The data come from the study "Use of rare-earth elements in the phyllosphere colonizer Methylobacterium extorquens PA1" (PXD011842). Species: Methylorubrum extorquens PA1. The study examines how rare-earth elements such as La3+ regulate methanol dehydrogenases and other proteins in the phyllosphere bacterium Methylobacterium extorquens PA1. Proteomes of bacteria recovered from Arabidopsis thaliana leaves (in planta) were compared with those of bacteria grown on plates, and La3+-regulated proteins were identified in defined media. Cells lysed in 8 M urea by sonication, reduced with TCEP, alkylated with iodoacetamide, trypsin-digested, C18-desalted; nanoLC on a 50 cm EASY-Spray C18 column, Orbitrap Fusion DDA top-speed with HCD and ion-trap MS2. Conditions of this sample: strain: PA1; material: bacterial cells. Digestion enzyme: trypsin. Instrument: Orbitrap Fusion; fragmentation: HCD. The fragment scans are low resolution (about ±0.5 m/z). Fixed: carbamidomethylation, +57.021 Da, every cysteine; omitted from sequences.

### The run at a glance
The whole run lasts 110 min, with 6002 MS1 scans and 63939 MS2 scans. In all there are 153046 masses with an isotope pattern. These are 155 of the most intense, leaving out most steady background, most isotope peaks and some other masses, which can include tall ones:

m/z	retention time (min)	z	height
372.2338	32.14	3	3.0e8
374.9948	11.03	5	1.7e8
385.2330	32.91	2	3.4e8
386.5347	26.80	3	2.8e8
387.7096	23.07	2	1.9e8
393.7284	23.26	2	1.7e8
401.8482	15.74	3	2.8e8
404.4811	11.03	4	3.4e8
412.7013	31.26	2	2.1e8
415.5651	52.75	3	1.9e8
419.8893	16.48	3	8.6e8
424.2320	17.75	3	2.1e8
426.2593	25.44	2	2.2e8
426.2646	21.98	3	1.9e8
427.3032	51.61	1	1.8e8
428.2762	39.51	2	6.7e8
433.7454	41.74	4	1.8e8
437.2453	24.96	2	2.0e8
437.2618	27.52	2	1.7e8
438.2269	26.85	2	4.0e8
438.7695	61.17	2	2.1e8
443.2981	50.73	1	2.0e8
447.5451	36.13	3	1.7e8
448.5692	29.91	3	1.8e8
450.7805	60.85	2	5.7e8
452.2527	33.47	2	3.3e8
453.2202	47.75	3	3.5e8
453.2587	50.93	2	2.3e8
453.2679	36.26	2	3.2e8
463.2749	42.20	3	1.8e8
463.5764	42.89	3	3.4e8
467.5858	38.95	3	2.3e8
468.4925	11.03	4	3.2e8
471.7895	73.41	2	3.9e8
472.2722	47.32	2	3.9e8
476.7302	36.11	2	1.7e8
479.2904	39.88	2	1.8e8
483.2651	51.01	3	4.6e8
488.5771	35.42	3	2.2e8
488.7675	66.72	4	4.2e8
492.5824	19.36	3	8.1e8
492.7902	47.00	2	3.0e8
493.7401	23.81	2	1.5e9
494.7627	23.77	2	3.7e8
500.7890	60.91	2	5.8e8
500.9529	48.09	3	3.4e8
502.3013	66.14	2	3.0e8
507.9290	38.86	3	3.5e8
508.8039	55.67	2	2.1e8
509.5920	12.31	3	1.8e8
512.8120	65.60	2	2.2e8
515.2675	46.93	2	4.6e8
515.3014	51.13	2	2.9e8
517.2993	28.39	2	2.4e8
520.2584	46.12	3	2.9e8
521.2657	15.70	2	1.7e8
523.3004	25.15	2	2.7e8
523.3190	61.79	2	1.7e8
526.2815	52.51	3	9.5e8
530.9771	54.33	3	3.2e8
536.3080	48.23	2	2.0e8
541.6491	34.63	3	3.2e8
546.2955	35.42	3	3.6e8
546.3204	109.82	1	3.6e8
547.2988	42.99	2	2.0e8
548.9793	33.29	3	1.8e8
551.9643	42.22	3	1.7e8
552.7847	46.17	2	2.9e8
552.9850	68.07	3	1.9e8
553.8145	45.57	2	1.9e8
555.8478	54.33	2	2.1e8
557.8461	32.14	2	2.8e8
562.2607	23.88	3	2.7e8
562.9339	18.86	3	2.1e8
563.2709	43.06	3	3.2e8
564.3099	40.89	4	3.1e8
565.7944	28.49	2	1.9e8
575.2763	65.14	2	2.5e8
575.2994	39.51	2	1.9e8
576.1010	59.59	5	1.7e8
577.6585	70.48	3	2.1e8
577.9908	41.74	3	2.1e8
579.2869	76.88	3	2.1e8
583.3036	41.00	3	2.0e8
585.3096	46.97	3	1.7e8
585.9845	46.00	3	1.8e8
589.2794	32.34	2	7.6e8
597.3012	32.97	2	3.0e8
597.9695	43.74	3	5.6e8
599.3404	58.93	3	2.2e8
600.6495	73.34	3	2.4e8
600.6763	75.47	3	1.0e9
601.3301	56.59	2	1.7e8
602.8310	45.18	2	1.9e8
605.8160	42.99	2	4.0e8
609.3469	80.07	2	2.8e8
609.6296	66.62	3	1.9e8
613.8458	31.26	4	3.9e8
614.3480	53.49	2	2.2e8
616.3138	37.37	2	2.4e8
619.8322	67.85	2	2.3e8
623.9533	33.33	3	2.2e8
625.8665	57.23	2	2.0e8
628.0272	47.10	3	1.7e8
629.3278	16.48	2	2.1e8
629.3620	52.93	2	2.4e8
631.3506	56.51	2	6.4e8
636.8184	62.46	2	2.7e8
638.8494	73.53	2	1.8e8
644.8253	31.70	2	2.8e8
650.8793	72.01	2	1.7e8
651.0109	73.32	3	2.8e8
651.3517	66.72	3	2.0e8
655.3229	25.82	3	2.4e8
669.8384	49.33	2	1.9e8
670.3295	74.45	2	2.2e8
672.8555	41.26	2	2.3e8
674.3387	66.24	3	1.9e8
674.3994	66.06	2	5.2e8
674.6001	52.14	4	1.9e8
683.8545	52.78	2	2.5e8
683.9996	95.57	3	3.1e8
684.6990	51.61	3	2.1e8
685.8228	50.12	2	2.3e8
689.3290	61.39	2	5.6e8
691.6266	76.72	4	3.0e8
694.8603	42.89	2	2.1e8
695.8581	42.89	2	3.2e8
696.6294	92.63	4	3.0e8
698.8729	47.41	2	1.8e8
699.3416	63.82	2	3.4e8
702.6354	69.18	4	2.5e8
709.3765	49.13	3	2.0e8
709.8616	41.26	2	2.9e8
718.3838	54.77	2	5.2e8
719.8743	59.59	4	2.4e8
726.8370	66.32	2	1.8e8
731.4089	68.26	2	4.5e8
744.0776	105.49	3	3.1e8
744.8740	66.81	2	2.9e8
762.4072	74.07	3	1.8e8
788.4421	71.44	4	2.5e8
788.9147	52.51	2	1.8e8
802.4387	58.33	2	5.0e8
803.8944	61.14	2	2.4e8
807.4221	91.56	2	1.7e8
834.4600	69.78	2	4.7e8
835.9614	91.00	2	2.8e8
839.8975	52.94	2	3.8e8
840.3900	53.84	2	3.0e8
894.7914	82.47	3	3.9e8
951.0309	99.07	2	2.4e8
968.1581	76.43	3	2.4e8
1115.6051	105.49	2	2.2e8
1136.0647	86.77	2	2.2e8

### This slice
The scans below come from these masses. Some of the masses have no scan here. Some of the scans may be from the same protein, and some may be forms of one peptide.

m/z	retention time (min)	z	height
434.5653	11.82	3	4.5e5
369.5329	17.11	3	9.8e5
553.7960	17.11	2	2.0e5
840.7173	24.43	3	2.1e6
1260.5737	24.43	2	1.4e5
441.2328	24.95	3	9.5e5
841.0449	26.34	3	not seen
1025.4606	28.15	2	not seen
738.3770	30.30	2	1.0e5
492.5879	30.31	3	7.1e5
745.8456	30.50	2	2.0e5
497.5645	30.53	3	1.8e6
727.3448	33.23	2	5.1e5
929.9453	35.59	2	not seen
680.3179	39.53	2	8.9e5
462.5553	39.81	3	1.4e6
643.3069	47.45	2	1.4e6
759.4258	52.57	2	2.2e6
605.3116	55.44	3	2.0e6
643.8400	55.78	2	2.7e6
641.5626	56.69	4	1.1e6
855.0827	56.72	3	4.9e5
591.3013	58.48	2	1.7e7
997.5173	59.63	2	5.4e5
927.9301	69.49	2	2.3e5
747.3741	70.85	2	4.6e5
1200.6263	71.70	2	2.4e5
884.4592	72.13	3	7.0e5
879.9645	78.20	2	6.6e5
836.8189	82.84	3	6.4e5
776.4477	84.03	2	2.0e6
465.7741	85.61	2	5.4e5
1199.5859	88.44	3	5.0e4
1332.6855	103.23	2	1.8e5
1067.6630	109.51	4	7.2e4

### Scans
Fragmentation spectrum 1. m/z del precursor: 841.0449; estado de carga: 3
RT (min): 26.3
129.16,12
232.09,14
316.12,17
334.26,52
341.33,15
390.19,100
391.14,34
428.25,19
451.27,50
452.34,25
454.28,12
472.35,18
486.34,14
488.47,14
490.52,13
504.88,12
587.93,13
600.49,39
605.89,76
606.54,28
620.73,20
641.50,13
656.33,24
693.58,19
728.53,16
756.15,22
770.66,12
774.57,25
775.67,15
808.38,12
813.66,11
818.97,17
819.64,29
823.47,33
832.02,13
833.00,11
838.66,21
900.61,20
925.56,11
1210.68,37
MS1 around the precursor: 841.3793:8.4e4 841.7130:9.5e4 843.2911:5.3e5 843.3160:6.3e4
Peak labels: 129.16 y1-H2O; 316.12 b3; 454.28 b4-H2O; 472.35 b4; 490.52 y5; 600.49 b5; 605.89 y13 2+; 620.73 b13 2+; 641.50 y14 2+; 656.33 b14 2+; 838.66 y9; 900.61 b9; 925.56 y10; 1210.68 y13
Proposed peptides:
#1 ADERQDAGGPAN[Deamidated]GAPSTSGGAYSQGAK (prob. 70%)
#2 ADERQ[Deamidated]DAGGPANGAPSTSGGAYSQGAK (prob. 5%)
#3 anything else (prob. 25%)
Source protein: Tungsten-containing formate dehydrogenase, alpha subunit (fdh1A, A0A2N9AIY3, Methylorubrum extorquens), if the peptide is right

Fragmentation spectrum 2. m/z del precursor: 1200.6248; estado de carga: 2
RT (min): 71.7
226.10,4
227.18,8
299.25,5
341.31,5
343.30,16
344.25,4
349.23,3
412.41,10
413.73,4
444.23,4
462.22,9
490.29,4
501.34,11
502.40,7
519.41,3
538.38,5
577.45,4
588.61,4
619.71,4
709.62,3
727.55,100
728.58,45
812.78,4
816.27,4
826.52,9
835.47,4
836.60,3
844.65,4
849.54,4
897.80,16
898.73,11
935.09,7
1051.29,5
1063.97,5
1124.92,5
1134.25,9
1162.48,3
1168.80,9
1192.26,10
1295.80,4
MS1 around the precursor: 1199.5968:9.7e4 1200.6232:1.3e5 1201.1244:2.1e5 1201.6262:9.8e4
Peak labels: 227.18 b2; 341.31 b3; 343.30 y3; 412.41 b4; 444.23 y4; 501.34 y5; 619.71 y12 2+; 727.55 y7; 728.58 y7 M+1; 826.52 y8; 835.47 a9; 897.80 y9; 898.73 y9 M+1; 1124.92 y11
Proposed peptides:
#1 IINAYGSSGNEGINIAVPEGTPVK (prob. 90%)
Source protein: M23ase beta-sheet core domain-containing protein (TK0001_1208, A0A2N9AKW4, Methylorubrum extorquens)

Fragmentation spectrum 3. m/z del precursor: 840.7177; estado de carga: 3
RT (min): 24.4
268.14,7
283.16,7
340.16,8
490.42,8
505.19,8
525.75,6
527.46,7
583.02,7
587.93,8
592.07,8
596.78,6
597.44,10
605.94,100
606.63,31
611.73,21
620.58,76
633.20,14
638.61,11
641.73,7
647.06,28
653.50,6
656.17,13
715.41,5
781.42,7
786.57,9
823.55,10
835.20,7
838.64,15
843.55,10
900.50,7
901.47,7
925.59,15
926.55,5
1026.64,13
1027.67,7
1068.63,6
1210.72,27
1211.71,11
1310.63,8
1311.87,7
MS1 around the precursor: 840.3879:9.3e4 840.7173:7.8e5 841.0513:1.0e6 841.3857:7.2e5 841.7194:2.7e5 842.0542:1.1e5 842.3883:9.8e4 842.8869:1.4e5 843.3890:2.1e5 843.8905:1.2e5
Peak labels: 490.42 y5; 592.07 b12 2+; 605.94 y13 2+; 611.73 b13-H2O 2+ or b13-NH3 2+; 620.58 b13 2+; 641.73 y14 2+; 647.06 b14-H2O 2+; 653.50 y6; 656.17 b14 2+; 715.41 b6; 781.42 y8; 786.57 b7; 835.20 p-H2O 3+; 838.64 y9; 843.55 b8; 900.50 b9; 925.59 y10; 926.55 y10 M+1; 1026.64 y11; 1027.67 y11 M+1; 1068.63 b11; 1210.72 y13; 1211.71 y13 M+1; 1310.63 b14
Proposed peptides:
#1 ADERQDAGGPANGAPSTSGGAYSQGAK (prob. 99%)
Source protein: Tungsten-containing formate dehydrogenase, alpha subunit (fdh1A, A0A2N9AIY3, Methylorubrum extorquens)

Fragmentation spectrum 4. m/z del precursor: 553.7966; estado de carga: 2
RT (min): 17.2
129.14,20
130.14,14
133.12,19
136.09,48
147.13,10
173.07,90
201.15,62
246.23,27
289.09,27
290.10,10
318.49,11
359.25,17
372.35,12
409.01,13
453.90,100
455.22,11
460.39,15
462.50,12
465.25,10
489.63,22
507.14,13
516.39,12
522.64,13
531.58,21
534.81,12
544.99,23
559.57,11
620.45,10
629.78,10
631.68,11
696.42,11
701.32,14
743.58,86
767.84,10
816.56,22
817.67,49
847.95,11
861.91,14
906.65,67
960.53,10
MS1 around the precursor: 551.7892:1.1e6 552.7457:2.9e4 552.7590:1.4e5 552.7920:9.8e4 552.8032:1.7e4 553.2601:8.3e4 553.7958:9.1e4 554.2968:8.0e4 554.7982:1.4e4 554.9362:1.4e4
Peak labels: 129.14 y1-H2O; 136.09 imm(Y); 147.13 y1; 173.07 a2; 201.15 b2; 246.23 y2; 372.35 y6 2+; 453.90 y7 2+; 531.58 y4; 544.99 p-H2O 2+; 743.58 y6; 906.65 y7; 960.53 b8
Proposed peptides:
#1 TVYPDREVK (prob. 99%)
Source protein: Tungsten-containing formate dehydrogenase, alpha subunit (fdh1A, A0A2N9AIY3, Methylorubrum extorquens)

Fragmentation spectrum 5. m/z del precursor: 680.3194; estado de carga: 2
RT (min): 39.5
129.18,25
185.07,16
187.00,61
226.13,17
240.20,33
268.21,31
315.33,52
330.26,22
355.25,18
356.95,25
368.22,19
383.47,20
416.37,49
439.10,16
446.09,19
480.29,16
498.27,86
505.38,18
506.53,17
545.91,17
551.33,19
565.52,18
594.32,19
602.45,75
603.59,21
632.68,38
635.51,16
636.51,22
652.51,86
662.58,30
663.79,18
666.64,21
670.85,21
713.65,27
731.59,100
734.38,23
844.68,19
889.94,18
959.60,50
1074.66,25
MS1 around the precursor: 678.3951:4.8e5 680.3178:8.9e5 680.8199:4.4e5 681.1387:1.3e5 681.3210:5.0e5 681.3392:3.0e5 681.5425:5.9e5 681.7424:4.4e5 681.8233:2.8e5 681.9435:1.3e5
Peak labels: 129.18 y1-H2O; 187.00 b2; 268.21 b3-H2O; 315.33 y3; 416.37 y4; 480.29 y9 2+; 498.27 b5-H2O; 602.45 y6; 603.59 y6 M+1; 731.59 y7; 844.68 y8; 959.60 y9; 1074.66 y10
Proposed peptides:
#1 EGVDDIEGETPAK (prob. 99%)
Source protein: Peptidase (KEC54_12535, A0AAX3WL39, Methylorubrum extorquens)

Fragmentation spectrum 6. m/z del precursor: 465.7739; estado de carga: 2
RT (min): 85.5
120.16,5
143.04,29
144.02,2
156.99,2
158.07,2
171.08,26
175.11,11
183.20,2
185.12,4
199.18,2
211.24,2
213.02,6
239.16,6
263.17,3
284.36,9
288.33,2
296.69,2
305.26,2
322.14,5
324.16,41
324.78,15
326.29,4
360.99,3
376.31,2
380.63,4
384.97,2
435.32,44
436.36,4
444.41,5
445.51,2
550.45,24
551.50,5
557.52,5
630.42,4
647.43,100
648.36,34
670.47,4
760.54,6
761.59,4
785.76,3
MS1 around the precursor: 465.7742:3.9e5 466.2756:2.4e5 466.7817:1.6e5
Peak labels: 120.16 imm(F); 143.04 a2; 158.07 y1-NH3; 171.08 b2; 175.11 y1; 284.36 b3; 322.14 y2; 324.16 y5 2+; 435.32 y3; 436.36 y3 M+1; 550.45 y4; 551.50 y4 M+1; 630.42 y5-NH3; 647.43 y5; 648.36 y5 M+1; 760.54 y6
Proposed peptides:
#1 GLLPDLFR (prob. 99%)
Source protein: Cytochrome c-type biogenesis protein CcmE (ccmE, A9W2K2, Methylorubrum extorquens)

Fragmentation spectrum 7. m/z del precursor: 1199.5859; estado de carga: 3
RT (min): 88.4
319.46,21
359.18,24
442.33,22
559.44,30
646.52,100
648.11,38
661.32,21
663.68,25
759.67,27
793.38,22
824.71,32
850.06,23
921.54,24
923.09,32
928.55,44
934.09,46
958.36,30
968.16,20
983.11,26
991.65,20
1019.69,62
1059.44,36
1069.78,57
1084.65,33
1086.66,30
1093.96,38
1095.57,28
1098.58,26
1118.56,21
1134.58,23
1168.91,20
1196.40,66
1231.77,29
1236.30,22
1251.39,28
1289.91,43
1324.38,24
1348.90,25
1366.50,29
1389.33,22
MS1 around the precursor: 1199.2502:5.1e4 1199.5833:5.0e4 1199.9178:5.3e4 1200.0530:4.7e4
Peak labels: 319.46 y3; 646.52 y6; 793.38 y7; 921.54 y9; 983.11 y18-H2O 2+; 991.65 a9; 1019.69 b9; 1084.65 y10; 1231.77 y11
Proposed peptides:
#1 LEREGAVTYPVDAPDQPGNEIIFYAGFPTESGR as its M+1 isotope (prob. 85%)
#2 anything else (prob. 15%)
Source protein: Tungsten-containing formate dehydrogenase, alpha subunit (fdh1A, A0A2N9AIY3, Methylorubrum extorquens)

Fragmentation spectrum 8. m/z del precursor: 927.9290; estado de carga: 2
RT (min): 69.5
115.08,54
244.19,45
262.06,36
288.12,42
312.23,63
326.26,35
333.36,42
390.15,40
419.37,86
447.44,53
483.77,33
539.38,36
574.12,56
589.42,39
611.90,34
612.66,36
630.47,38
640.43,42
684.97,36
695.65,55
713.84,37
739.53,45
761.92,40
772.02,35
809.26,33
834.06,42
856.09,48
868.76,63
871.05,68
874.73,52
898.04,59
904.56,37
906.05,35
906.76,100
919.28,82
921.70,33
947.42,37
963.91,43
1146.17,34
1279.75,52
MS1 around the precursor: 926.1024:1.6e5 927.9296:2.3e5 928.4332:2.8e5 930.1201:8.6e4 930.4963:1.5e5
Peak labels: none made
Proposed peptides: no reliable match

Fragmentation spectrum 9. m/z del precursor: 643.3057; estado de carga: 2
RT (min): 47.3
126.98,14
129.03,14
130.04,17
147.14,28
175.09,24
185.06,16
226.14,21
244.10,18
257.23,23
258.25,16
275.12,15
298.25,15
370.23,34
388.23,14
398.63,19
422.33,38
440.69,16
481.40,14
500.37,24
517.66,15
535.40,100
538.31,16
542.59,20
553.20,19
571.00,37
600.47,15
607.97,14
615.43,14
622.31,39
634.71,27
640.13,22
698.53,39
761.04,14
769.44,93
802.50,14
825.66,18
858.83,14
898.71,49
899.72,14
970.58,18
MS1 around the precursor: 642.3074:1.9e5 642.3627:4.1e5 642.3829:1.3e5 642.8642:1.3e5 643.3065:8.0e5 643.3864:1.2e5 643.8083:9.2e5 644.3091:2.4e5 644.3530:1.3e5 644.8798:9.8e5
Peak labels: 147.14 y1; 257.23 y2-H2O; 275.12 y2; 370.23 b4-H2O; 388.23 b4; 422.33 y3; 535.40 y4; 634.71 p-H2O 2+; 698.53 y5; 769.44 y6; 898.71 y7; 899.72 y7 M+1
Proposed peptides:
#1 GSNEEAYLFQK (prob. 99%)
Source protein: Tungsten-containing formate dehydrogenase, alpha subunit (fdh1A, A0A2N9AIY3, Methylorubrum extorquens)

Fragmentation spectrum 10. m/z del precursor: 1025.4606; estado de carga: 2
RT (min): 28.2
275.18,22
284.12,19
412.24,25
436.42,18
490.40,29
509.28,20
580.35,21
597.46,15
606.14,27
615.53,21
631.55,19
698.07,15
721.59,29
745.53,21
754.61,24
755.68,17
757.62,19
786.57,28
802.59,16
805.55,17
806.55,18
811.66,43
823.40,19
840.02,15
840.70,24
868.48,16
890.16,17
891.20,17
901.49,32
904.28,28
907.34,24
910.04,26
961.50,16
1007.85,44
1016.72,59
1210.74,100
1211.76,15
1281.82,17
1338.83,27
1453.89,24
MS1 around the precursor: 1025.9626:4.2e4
Relative to scan 3, this peptide measures about 470.22 Da lighter. Recurring here: scan 3's y5, y13 and y13 2+. Moved by the same mass: scan 3's b14 to 840.70 (b10 here).
Peak labels: 275.18 y3; 412.24 b5-NH3; 490.40 y5; 509.28 b6-NH3; 580.35 b7-NH3; 597.46 b7; 606.14 y13 2+; 811.66 y18 2+; 823.40 b10-NH3; 840.02 y19 2+; 840.70 b10; 868.48 y20 2+; 904.28 y21 2+; 961.50 y22 2+; 1016.72 p-H2O 2+; 1210.74 y13; 1211.76 y13 M+1; 1281.82 y14; 1338.83 y15; 1453.89 y16
Proposed peptides:
#1 QDAGGPAN[Deamidated]GAPSTSGGAYSQGAK (prob. 90%)
Source protein: Tungsten-containing formate dehydrogenase, alpha subunit (fdh1A, A0A2N9AIY3, Methylorubrum extorquens)

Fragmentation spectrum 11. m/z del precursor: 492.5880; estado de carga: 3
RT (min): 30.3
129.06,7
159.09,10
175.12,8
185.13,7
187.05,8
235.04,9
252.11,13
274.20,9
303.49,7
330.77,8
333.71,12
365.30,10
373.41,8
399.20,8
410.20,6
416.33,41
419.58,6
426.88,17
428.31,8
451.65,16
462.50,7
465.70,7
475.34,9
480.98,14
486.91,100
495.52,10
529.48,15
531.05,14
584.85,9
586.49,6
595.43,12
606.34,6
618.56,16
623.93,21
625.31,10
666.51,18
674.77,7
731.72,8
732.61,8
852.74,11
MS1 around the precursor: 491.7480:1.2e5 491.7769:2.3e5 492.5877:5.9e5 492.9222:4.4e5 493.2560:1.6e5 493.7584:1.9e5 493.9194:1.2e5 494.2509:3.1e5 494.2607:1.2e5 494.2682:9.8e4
Peak labels: 159.09 imm(W); 175.12 y1; 330.77 y7 3+; 333.71 y5 2+; 416.33 y3 or b4; 426.88 y6 2+; 486.91 p-H2O 3+; 495.52 y7 2+; 529.48 y4; 531.05 y8 2+ or b9 2+; 586.49 y9-H2O 2+; 595.43 y9 2+; 606.34 b6-H2O; 623.93 y10 2+; 666.51 y5; 674.77 y11 2+; 852.74 y6
Proposed peptides:
#1 QTGEAHWHILQR (prob. 99%)
Source protein: Carbon-nitrogen hydrolase family protein (KEC54_18065, A0AAX3WA97, Methylorubrum extorquens)

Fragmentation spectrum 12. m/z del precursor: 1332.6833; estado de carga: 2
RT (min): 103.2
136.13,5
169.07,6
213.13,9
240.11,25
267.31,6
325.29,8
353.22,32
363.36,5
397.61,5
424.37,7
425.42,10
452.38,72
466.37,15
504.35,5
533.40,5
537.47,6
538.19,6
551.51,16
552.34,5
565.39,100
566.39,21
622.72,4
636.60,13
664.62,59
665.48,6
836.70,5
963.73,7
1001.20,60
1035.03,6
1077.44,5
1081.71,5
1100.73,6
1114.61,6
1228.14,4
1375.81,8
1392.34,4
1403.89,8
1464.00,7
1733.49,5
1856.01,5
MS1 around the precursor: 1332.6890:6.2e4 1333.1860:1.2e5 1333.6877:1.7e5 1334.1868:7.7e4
Peak labels: 213.13 b2; 353.22 a4; 363.36 b4-H2O; 424.37 a5; 452.38 b5; 533.40 y5; 537.47 a6; 565.39 b6; 566.39 b6 M+1; 636.60 a7; 664.62 b7; 665.48 b7 M+1; 1001.20 y18 2+; 1464.00 y13
Proposed peptides:
#1 IVPAAIVPPDEVPDDEFPMVLSTGR (prob. 90%)
Source protein: Tungsten-containing formate dehydrogenase, alpha subunit (fdh1A, A0A2N9AIY3, Methylorubrum extorquens)

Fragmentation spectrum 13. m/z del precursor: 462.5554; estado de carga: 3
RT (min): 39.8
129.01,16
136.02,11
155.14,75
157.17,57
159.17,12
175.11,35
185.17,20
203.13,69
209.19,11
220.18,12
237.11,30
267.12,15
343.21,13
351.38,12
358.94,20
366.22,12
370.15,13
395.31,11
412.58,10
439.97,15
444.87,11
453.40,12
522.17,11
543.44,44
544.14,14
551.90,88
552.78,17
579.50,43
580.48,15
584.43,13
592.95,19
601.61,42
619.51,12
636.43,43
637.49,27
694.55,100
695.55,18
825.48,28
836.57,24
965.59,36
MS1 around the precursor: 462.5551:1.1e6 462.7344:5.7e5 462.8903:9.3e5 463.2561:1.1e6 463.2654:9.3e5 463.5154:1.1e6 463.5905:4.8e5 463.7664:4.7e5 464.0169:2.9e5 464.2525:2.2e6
Peak labels: none made
Proposed peptides: no confident match

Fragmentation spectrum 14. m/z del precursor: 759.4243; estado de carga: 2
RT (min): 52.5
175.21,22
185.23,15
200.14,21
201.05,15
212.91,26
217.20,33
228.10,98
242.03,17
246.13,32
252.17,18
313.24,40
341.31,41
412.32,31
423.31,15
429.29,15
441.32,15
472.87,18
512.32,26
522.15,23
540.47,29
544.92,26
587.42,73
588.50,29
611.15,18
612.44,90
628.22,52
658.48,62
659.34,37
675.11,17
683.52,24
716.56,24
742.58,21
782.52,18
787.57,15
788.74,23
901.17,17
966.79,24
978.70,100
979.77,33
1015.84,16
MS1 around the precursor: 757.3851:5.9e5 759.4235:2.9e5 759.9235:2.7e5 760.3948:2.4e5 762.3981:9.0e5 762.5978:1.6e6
Peak labels: 175.21 y1; 200.14 a2; 228.10 b2; 246.13 y2; 313.24 a3; 341.31 b3; 412.32 b4; 441.32 y9 2+; 512.32 a5; 540.47 b5; 612.44 y6; 683.52 y7; 782.52 y8; 978.70 y10; 979.77 y10 M+1
Proposed peptides:
#1 VQIAQPVVAPPGDAR (prob. 99%)
Source protein: Tungsten-containing formate dehydrogenase, alpha subunit (fdh1A, A0A2N9AIY3, Methylorubrum extorquens)

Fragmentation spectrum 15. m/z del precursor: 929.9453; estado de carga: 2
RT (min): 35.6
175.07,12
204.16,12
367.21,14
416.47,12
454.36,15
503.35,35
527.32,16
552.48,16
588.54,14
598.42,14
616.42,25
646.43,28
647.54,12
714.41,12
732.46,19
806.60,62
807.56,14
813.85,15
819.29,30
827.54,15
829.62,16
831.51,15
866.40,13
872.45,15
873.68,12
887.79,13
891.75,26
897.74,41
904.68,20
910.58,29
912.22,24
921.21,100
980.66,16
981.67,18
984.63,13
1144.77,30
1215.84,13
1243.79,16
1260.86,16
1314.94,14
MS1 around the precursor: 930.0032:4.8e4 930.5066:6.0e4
Peak labels: 204.16 y2; 367.21 y3; 527.32 b6-H2O; 552.48 y5; 616.42 a7; 910.58 y9; 921.21 p-H2O 2+; 981.67 y10; 1144.77 y11; 1215.84 y12; 1314.94 y13
Proposed peptides:
#1 AAEDGTVAYAGSDVKGYGK (prob. 90%)
Source protein: M23ase beta-sheet core domain-containing protein (TK0001_1208, A0A2N9AKW4, Methylorubrum extorquens)

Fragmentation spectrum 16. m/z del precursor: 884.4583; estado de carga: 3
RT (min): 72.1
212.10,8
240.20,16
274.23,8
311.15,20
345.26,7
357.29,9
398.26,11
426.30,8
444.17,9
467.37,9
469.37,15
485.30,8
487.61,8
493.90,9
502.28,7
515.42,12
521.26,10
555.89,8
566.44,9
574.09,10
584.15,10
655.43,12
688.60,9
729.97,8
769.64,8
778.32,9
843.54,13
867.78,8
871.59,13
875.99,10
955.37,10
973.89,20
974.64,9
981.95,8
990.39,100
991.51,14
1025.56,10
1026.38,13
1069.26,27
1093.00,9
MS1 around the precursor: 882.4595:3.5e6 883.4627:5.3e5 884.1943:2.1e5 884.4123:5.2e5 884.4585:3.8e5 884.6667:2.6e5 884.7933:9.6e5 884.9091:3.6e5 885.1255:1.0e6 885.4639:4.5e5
Peak labels: 240.20 b3-H2O; 311.15 b4-H2O; 426.30 b5-H2O; 444.17 b5; 515.42 b6; 729.97 y13 2+; 875.99 y17-H2O 2+; 990.39 y19 2+; 1025.56 y20 2+; 1069.26 y21 2+
Proposed peptides:
#1 VASADASAPIPAAAPQAAAESFRWPAK (prob. 60%)
#2 anything else (prob. 40%)
Source protein: M23ase beta-sheet core domain-containing protein (TK0001_1208, A0A2N9AKW4, Methylorubrum extorquens), if the peptide is right

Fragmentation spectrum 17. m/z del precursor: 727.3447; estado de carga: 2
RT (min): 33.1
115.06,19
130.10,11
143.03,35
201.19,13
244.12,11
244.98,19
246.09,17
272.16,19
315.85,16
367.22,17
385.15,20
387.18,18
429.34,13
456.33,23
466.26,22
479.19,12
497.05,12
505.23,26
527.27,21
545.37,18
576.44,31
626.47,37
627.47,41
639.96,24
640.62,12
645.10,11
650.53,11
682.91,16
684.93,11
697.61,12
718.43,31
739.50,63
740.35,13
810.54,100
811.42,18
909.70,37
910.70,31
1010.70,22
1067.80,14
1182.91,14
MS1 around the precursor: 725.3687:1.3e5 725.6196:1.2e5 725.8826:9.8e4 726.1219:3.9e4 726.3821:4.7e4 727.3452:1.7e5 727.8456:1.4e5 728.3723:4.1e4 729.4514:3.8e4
Against scan 15, the neutral mass is about 405.20 Da lighter. Moved by the same mass: that scan's y9 to 505.23 (y5 here), y10 to 576.44 (y6 here), y11 to 739.50 (y7 here), y12 to 810.54 (y8 here), y13 to 909.70 (y9 here).
Peak labels: 115.06 a2; 130.10 y1-NH3; 143.03 b2; 244.12 a3; 272.16 b3; 387.18 b4; 497.05 y10-H2O 2+; 505.23 y5; 527.27 b6-H2O; 545.37 b6; 576.44 y6; 626.47 b7-H2O; 718.43 p-H2O 2+; 739.50 y7; 740.35 y7 M+1; 810.54 y8; 811.42 y8 M+1; 909.70 y9; 1010.70 y10; 1067.80 y11; 1182.91 y12
Proposed peptides:
#1 AAEDGTVAYAGSDVK (prob. 99%)
Source protein: M23ase beta-sheet core domain-containing protein (TK0001_1208, A0A2N9AKW4, Methylorubrum extorquens)

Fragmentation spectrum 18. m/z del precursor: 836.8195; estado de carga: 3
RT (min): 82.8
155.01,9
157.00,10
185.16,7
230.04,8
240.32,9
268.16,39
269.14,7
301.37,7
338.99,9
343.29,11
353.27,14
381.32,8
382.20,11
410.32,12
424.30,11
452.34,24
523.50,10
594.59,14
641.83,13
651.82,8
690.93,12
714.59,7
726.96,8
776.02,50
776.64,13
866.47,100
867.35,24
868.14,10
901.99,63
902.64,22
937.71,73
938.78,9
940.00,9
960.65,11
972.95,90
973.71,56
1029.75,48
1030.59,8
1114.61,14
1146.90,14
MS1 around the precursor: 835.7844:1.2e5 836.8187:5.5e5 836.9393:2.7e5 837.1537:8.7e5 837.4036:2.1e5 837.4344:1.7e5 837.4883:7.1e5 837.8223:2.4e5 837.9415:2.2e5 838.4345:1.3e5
Peak labels: 157.00 a2 or y1-H2O; 185.16 b2; 338.99 b4; 343.29 y7 2+; 424.30 a5; 452.34 b5; 866.47 y18 2+; 901.99 y19 2+; 972.95 y21 2+; 1114.61 y24 2+ or b13-NH3
Proposed peptides:
#1 ALPGLIAAAPQAGAPRPEAALGLGLGR (prob. 90%)
Source protein: SWIM-type domain-containing protein (TK0001_4493, A0A2N9AUS5, Methylorubrum extorquens)

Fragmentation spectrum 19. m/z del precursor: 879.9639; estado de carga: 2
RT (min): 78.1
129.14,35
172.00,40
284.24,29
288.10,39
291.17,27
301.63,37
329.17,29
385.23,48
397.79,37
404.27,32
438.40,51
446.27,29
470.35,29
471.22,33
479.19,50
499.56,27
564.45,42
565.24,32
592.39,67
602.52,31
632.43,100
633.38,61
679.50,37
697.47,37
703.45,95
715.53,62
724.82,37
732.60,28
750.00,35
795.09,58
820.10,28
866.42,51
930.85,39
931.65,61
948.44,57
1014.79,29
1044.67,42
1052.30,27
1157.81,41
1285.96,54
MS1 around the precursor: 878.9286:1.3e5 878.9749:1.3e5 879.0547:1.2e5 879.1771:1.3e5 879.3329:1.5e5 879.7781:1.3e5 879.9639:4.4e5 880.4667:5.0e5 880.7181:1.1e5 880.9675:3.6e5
Peak labels: 284.24 b3-H2O; 446.27 a5; 602.52 b6; 632.43 y6; 697.47 b7-H2O; 703.45 y7; 715.53 b7; 931.65 y9; 1044.67 y10; 1157.81 y11; 1285.96 y12
Proposed peptides:
#1 SLTTAQILDLAPDASSR (prob. 90%)
Source protein: a variant or close relative of SWIM-type domain-containing protein (TK0001_4493, A0A2N9AUS5, Methylorubrum extorquens)

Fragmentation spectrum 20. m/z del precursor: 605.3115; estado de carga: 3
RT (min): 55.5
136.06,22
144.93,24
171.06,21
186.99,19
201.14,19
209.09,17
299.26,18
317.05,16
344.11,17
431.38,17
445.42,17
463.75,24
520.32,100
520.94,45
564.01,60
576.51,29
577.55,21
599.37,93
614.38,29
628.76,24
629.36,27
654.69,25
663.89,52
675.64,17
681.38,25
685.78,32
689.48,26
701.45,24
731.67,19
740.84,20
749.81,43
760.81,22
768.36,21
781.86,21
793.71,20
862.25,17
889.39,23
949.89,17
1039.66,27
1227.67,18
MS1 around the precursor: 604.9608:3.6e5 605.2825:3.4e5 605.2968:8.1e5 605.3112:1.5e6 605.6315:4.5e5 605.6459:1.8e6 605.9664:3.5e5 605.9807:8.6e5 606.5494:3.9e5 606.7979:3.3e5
Peak labels: 144.93 b2; 209.09 y3 2+; 299.26 b4-H2O; 317.05 b4; 520.32 y8 2+; 564.01 y9 2+; 576.51 y16 3+; 599.37 p-H2O 3+; 614.38 y10 2+; 663.89 y11 2+; 701.45 y5; 749.81 y13 2+; 1039.66 y8; 1227.67 y10
Proposed peptides:
#1 SGATGNVTSPQLHFELR (prob. 99%)
Source protein: M23ase beta-sheet core domain-containing protein (TK0001_1208, A0A2N9AKW4, Methylorubrum extorquens)

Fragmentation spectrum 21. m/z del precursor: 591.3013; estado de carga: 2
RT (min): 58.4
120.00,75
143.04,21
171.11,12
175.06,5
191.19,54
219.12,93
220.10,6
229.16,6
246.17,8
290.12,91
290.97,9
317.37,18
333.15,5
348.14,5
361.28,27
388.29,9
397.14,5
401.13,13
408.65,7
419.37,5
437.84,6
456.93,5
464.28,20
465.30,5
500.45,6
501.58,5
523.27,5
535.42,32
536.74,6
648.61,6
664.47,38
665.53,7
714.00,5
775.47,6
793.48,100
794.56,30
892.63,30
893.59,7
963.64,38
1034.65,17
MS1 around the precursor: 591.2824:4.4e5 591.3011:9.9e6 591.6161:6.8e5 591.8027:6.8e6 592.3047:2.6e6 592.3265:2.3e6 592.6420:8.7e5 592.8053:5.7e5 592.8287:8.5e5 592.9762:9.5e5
Peak labels: none made
Proposed peptides: no confident match

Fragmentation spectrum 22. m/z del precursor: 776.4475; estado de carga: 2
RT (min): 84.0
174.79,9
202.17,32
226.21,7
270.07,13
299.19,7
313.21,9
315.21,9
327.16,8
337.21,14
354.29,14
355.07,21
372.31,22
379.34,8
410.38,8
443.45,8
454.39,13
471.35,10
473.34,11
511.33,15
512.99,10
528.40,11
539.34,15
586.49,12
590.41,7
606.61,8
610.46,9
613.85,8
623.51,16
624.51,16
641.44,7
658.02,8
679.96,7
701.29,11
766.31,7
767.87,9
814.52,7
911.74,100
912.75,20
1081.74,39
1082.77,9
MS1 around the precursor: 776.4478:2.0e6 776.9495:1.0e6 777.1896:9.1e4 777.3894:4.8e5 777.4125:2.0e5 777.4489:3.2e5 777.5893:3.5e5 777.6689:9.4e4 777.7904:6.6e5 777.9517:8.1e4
Peak labels: 202.17 b2; 315.21 b3; 354.29 b4-H2O; 372.31 b4; 443.45 a5; 454.39 b5-NH3; 471.35 b5; 473.34 y4; 511.33 b6-NH3; 512.99 y9 2+; 528.40 b6; 586.49 y5; 610.46 y12-H2O 2+; 623.51 b7-H2O; 624.51 b7-NH3; 641.44 b7; 814.52 y7; 911.74 y8; 912.75 y8 M+1; 1081.74 y10; 1082.77 y10 M+1
Proposed peptides:
#1 SNLGVGLPIDIAVQR (prob. 99%)
Source protein: Peptidase (KEC54_12535, A0AAX3WL39, Methylorubrum extorquens)

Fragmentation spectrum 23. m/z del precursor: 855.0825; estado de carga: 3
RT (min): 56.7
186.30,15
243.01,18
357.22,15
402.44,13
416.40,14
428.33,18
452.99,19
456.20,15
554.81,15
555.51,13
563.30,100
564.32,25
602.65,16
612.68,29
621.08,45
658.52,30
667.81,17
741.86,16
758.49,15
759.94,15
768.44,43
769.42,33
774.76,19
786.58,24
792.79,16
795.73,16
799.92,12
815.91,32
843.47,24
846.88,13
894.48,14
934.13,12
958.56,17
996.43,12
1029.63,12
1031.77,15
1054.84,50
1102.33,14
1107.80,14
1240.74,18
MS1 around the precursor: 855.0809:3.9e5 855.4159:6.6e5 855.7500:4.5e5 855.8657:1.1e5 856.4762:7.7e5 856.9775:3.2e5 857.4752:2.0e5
Peak labels: 243.01 b2; 357.22 b3; 428.33 a4; 456.20 b4; 563.30 y9 2+; 612.68 b11 2+; 621.08 y10 2+; 768.44 b14 2+; 774.76 y20 3+; 843.47 y6; 1054.84 y18 2+; 1240.74 y10
Proposed peptides:
#1 LENVPKDANDQVDPANPWTHFR (prob. 90%)
Source protein: Tungsten-containing formate dehydrogenase, alpha subunit (fdh1A, A0A2N9AIY3, Methylorubrum extorquens)

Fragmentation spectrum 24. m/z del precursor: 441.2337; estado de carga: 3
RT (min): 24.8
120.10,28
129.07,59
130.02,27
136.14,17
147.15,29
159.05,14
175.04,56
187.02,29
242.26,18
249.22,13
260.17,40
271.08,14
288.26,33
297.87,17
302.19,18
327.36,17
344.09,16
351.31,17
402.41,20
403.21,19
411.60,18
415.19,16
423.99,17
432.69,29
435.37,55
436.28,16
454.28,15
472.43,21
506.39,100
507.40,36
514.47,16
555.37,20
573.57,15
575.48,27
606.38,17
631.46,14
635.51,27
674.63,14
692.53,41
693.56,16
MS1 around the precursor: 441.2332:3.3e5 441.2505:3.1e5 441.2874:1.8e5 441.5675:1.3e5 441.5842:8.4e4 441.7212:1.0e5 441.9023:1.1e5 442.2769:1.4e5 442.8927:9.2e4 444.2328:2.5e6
Peak labels: 120.10 imm(F); 129.07 b2; 175.04 y1; 288.26 y2; 435.37 y3; 436.28 y3 M+1; 454.28 b6-H2O; 472.43 b6; 506.39 y4; 507.40 y4 M+1; 635.51 y5; 692.53 y6; 693.56 y6 M+1
Proposed peptides:
#1 AGKGGTASGEAFLR (prob. 99%)
Source protein: Methionyl-tRNA formyltransferase (fmt, B7KVW4, Methylorubrum extorquens)

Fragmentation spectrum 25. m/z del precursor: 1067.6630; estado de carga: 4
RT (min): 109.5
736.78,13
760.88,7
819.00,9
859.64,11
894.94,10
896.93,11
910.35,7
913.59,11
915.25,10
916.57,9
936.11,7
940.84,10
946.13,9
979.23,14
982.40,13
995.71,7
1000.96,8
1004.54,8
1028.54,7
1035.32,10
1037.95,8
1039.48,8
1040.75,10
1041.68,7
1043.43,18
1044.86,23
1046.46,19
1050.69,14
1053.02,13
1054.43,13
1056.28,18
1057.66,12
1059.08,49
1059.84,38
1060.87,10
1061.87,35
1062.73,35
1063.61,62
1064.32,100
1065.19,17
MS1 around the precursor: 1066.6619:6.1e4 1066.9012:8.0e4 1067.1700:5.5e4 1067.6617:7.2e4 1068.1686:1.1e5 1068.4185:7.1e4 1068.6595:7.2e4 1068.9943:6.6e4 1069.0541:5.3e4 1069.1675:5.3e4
Peak labels: none made
Proposed peptides: no reliable match

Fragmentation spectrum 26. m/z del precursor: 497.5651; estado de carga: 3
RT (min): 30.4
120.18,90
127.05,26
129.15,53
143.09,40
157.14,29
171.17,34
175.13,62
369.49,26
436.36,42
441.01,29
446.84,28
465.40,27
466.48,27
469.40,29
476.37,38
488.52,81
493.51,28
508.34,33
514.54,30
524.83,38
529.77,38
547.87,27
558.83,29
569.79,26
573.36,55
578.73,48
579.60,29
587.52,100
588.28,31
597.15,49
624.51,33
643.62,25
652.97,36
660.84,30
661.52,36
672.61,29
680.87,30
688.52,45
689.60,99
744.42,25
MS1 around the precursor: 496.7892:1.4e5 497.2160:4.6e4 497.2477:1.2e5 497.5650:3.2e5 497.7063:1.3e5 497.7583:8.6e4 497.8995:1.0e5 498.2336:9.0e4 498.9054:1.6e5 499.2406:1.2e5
Peak labels: 120.18 imm(F); 143.09 a2; 157.14 y1-H2O; 171.17 b2; 175.13 y1; 436.36 y3; 441.01 y11 3+; 476.37 b5; 508.34 y8 2+; 558.83 y9 2+; 573.36 y4; 587.52 y10 2+; 660.84 y11 2+; 688.52 y5; 689.60 y12 2+
Proposed peptides:
#1 LGFGTNNVDHCTR (prob. 99%)
Source protein: Tungsten-containing formate dehydrogenase, alpha subunit (fdh1A, A0A2N9AIY3, Methylorubrum extorquens)

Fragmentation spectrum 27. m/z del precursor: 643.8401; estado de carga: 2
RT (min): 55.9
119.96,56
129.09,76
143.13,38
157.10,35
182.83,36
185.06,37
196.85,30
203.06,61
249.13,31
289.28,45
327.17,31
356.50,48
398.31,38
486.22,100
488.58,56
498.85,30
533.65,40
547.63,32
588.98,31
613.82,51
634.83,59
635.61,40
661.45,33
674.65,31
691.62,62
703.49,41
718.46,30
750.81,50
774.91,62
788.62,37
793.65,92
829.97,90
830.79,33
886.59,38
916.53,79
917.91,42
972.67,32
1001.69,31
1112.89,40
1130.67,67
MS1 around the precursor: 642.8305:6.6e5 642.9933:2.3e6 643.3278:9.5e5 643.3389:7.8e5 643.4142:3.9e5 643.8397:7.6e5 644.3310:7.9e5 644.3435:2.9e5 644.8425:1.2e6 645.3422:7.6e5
Peak labels: none made
Proposed peptides: no peptide assigned

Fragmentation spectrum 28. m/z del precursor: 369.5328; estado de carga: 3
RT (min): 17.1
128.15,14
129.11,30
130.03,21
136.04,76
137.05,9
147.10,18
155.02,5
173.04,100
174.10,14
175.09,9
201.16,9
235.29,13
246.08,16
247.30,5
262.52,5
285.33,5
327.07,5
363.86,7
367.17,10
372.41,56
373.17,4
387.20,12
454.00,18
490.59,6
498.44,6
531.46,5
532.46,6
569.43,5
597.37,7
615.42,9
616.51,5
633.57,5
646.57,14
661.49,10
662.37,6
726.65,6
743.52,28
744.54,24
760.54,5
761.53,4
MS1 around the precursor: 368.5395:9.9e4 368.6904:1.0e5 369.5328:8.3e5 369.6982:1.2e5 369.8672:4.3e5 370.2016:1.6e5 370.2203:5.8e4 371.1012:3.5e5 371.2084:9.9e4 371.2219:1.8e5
Same neutral mass as scan 4, at another charge and at about the same time. Recurring here: scan 4's b2, y1, y2, y4, y6, y6 2+ and y7 2+.
Peak labels: 129.11 y1-H2O; 136.04 imm(Y); 147.10 y1; 173.04 a2; 201.16 b2; 246.08 y2; 367.17 b6 2+; 372.41 y6 2+; 454.00 y7 2+; 531.46 y4; 646.57 y5; 743.52 y6
Proposed peptides:
#1 TVYPDREVK (prob. 99%)
Source protein: Tungsten-containing formate dehydrogenase, alpha subunit (fdh1A, A0A2N9AIY3, Methylorubrum extorquens)

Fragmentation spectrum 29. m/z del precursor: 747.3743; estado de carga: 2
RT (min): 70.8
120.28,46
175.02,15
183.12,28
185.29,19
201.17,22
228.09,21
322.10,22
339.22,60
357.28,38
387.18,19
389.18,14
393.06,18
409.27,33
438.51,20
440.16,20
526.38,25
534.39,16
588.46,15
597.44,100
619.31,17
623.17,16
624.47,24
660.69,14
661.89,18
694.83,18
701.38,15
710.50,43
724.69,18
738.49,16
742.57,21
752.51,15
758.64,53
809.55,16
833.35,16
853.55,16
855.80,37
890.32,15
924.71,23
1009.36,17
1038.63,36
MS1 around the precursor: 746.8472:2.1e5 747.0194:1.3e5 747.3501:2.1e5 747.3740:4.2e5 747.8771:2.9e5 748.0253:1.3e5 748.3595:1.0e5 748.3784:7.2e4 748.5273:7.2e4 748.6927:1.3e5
Peak labels: 201.17 a2; 339.22 b3-H2O; 357.28 b3; 409.27 y3; 597.44 y5; 624.47 y11-H2O 2+; 710.50 y6; 738.49 p-H2O 2+; 809.55 y7; 924.71 y8; 1038.63 y9
Proposed peptides:
#1 EVQVNDVIGMAYR (prob. 99%)
Source protein: Tungsten-containing formate dehydrogenase, alpha subunit (fdh1A, A0A2N9AIY3, Methylorubrum extorquens)

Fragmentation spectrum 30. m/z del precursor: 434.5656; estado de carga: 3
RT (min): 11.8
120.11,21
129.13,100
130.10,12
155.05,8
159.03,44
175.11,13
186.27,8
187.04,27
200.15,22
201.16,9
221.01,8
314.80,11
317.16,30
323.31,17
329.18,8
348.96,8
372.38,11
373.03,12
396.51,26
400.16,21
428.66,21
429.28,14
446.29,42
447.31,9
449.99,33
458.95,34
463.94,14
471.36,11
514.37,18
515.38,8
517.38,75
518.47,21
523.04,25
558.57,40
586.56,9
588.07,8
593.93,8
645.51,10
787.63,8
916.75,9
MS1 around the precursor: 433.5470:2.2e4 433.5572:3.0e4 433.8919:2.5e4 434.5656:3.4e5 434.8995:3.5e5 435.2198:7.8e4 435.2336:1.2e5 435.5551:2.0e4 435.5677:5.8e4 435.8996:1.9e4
Peak labels: 159.03 a2; 175.11 y1; 187.04 b2; 317.16 y3; 323.31 y6 2+; 329.18 b7 2+ or b10 3+; 348.96 y10 3+; 396.51 y12 3+; 446.29 y4; 447.31 y4 M+1; 458.95 y9 2+; 517.38 y5; 518.47 y5 M+1; 523.04 y10 2+; 558.57 y11 2+; 593.93 y12 2+; 645.51 y6
Proposed peptides:
#1 DAAKEAAKAEAAR (prob. 99%)
Source protein: M23ase beta-sheet core domain-containing protein (TK0001_1208, A0A2N9AKW4, Methylorubrum extorquens)

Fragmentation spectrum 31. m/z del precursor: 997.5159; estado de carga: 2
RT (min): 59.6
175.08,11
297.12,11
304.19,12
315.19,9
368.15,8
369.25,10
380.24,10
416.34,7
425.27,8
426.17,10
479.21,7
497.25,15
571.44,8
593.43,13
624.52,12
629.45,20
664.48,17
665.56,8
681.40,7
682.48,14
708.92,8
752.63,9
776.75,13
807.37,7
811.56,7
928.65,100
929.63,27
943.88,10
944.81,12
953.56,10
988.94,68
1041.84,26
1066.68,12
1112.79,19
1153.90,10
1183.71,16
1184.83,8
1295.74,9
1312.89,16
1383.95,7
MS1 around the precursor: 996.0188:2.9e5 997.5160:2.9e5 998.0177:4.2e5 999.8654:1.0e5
Peak labels: 297.12 b3-H2O; 315.19 b3; 368.15 b4-H2O; 369.25 b4-NH3; 416.34 y4; 425.27 b5-H2O; 426.17 b5-NH3; 593.43 b7-H2O; 664.48 b8-H2O; 665.56 b8-H2O M+1; 682.48 b8; 776.75 y17 2+; 811.56 b9; 928.65 y10; 929.63 y10 M+1; 953.56 b11; 988.94 p-H2O 2+; 1041.84 y11; 1066.68 b12; 1112.79 y12; 1183.71 y13; 1184.83 y13 M+1; 1295.74 y14-NH3; 1312.89 y14; 1383.95 y15
Proposed peptides:
#1 EGQAGPAAEAALPGATSVAVAR (prob. 90%)
Source protein: SWIM-type domain-containing protein (TK0001_4493, A0A2N9AUS5, Methylorubrum extorquens)

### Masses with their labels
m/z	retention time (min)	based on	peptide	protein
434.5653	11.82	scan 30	DAAKEAAKAEAAR	M23ase beta-sheet core domain-containing protein (A0A2N9AKW4)
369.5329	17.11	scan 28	TVYPDREVK	fdh1A
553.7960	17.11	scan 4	TVYPDREVK	fdh1A
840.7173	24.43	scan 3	ADERQDAGGPANGAPSTSGGAYSQGAK	fdh1A
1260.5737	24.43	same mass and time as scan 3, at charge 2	ADERQDAGGPANGAPSTSGGAYSQGAK	fdh1A
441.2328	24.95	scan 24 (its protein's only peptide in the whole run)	AGKGGTASGEAFLR	fmt (rests on one peptide)
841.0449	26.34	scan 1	ADERQDAGGPAN[Deamidated]GAPSTSGGAYSQGAK (uncertain)	fdh1A, if the peptide is right
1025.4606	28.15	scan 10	QDAGGPAN[Deamidated]GAPSTSGGAYSQGAK	fdh1A
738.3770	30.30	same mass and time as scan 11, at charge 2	QTGEAHWHILQR	Carbon-nitrogen hydrolase family protein (A0AAX3WA97)
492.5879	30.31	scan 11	QTGEAHWHILQR	Carbon-nitrogen hydrolase family protein (A0AAX3WA97)
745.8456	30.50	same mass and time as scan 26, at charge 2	LGFGTNNVDHCTR	fdh1A
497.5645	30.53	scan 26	LGFGTNNVDHCTR	fdh1A
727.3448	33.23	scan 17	AAEDGTVAYAGSDVK	M23ase beta-sheet core domain-containing protein (A0A2N9AKW4)
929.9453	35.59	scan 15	AAEDGTVAYAGSDVKGYGK	M23ase beta-sheet core domain-containing protein (A0A2N9AKW4)
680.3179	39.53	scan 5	EGVDDIEGETPAK	Peptidase (A0AAX3WL39)
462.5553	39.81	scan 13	unassigned	-
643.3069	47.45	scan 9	GSNEEAYLFQK	fdh1A
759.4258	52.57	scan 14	VQIAQPVVAPPGDAR	fdh1A
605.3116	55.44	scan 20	SGATGNVTSPQLHFELR	M23ase beta-sheet core domain-containing protein (A0A2N9AKW4)
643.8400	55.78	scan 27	unassigned	-
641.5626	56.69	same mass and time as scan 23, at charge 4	LENVPKDANDQVDPANPWTHFR	fdh1A
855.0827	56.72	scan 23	LENVPKDANDQVDPANPWTHFR	fdh1A
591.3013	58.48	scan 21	unassigned	-
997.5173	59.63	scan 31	EGQAGPAAEAALPGATSVAVAR	SWIM-type domain-containing protein (A0A2N9AUS5)
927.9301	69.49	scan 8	unassigned	-
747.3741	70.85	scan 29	EVQVNDVIGMAYR	fdh1A
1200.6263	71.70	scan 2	IINAYGSSGNEGINIAVPEGTPVK	M23ase beta-sheet core domain-containing protein (A0A2N9AKW4)
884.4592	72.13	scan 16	VASADASAPIPAAAPQAAAESFRWPAK (uncertain)	M23ase beta-sheet core domain-containing protein (A0A2N9AKW4), if the peptide is right
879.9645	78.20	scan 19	SLTTAQILDLAPDASSR	a variant or close relative of SWIM-type domain-containing protein (A0A2N9AUS5)
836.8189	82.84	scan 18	ALPGLIAAAPQAGAPRPEAALGLGLGR	SWIM-type domain-containing protein (A0A2N9AUS5)
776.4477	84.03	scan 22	SNLGVGLPIDIAVQR	Peptidase (A0AAX3WL39)
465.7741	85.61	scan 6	GLLPDLFR	ccmE
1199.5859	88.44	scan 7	LEREGAVTYPVDAPDQPGNEIIFYAGFPTESGR as its M+1 isotope	fdh1A
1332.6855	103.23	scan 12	IVPAAIVPPDEVPDDEFPMVLSTGR	fdh1A
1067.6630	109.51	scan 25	unassigned	-

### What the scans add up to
- Scans 2, 15, 17, 20 and 30: 5 peptides of M23ase beta-sheet core domain-containing protein (TK0001_1208, A0A2N9AKW4, Methylorubrum extorquens). These scans cover residues 248-260, 342-384 and 421-437 of its 451 residues. Scan 16 may belong here too.
- Scans 3, 4, 7, 9, 10, 12, 14, 23, 26, 28 and 29: 10 peptides of Tungsten-containing formate dehydrogenase, alpha subunit (fdh1A, A0A2N9AIY3, Methylorubrum extorquens). These scans cover residues 19-45, 225-237, 284-292, 352-373, 408-418, 422-434, 758-772, 816-848 and 851-875 of its 989 residues. Scan 1 may belong here too.
- Scans 5 and 22: 2 peptides of Peptidase (KEC54_12535, A0AAX3WL39, Methylorubrum extorquens). These scans cover residues 65-77 and 188-202 of its 248 residues.
- Scans 18, 19 and 31: 3 peptides of SWIM-type domain-containing protein (TK0001_4493, A0A2N9AUS5, Methylorubrum extorquens) or of its close relatives.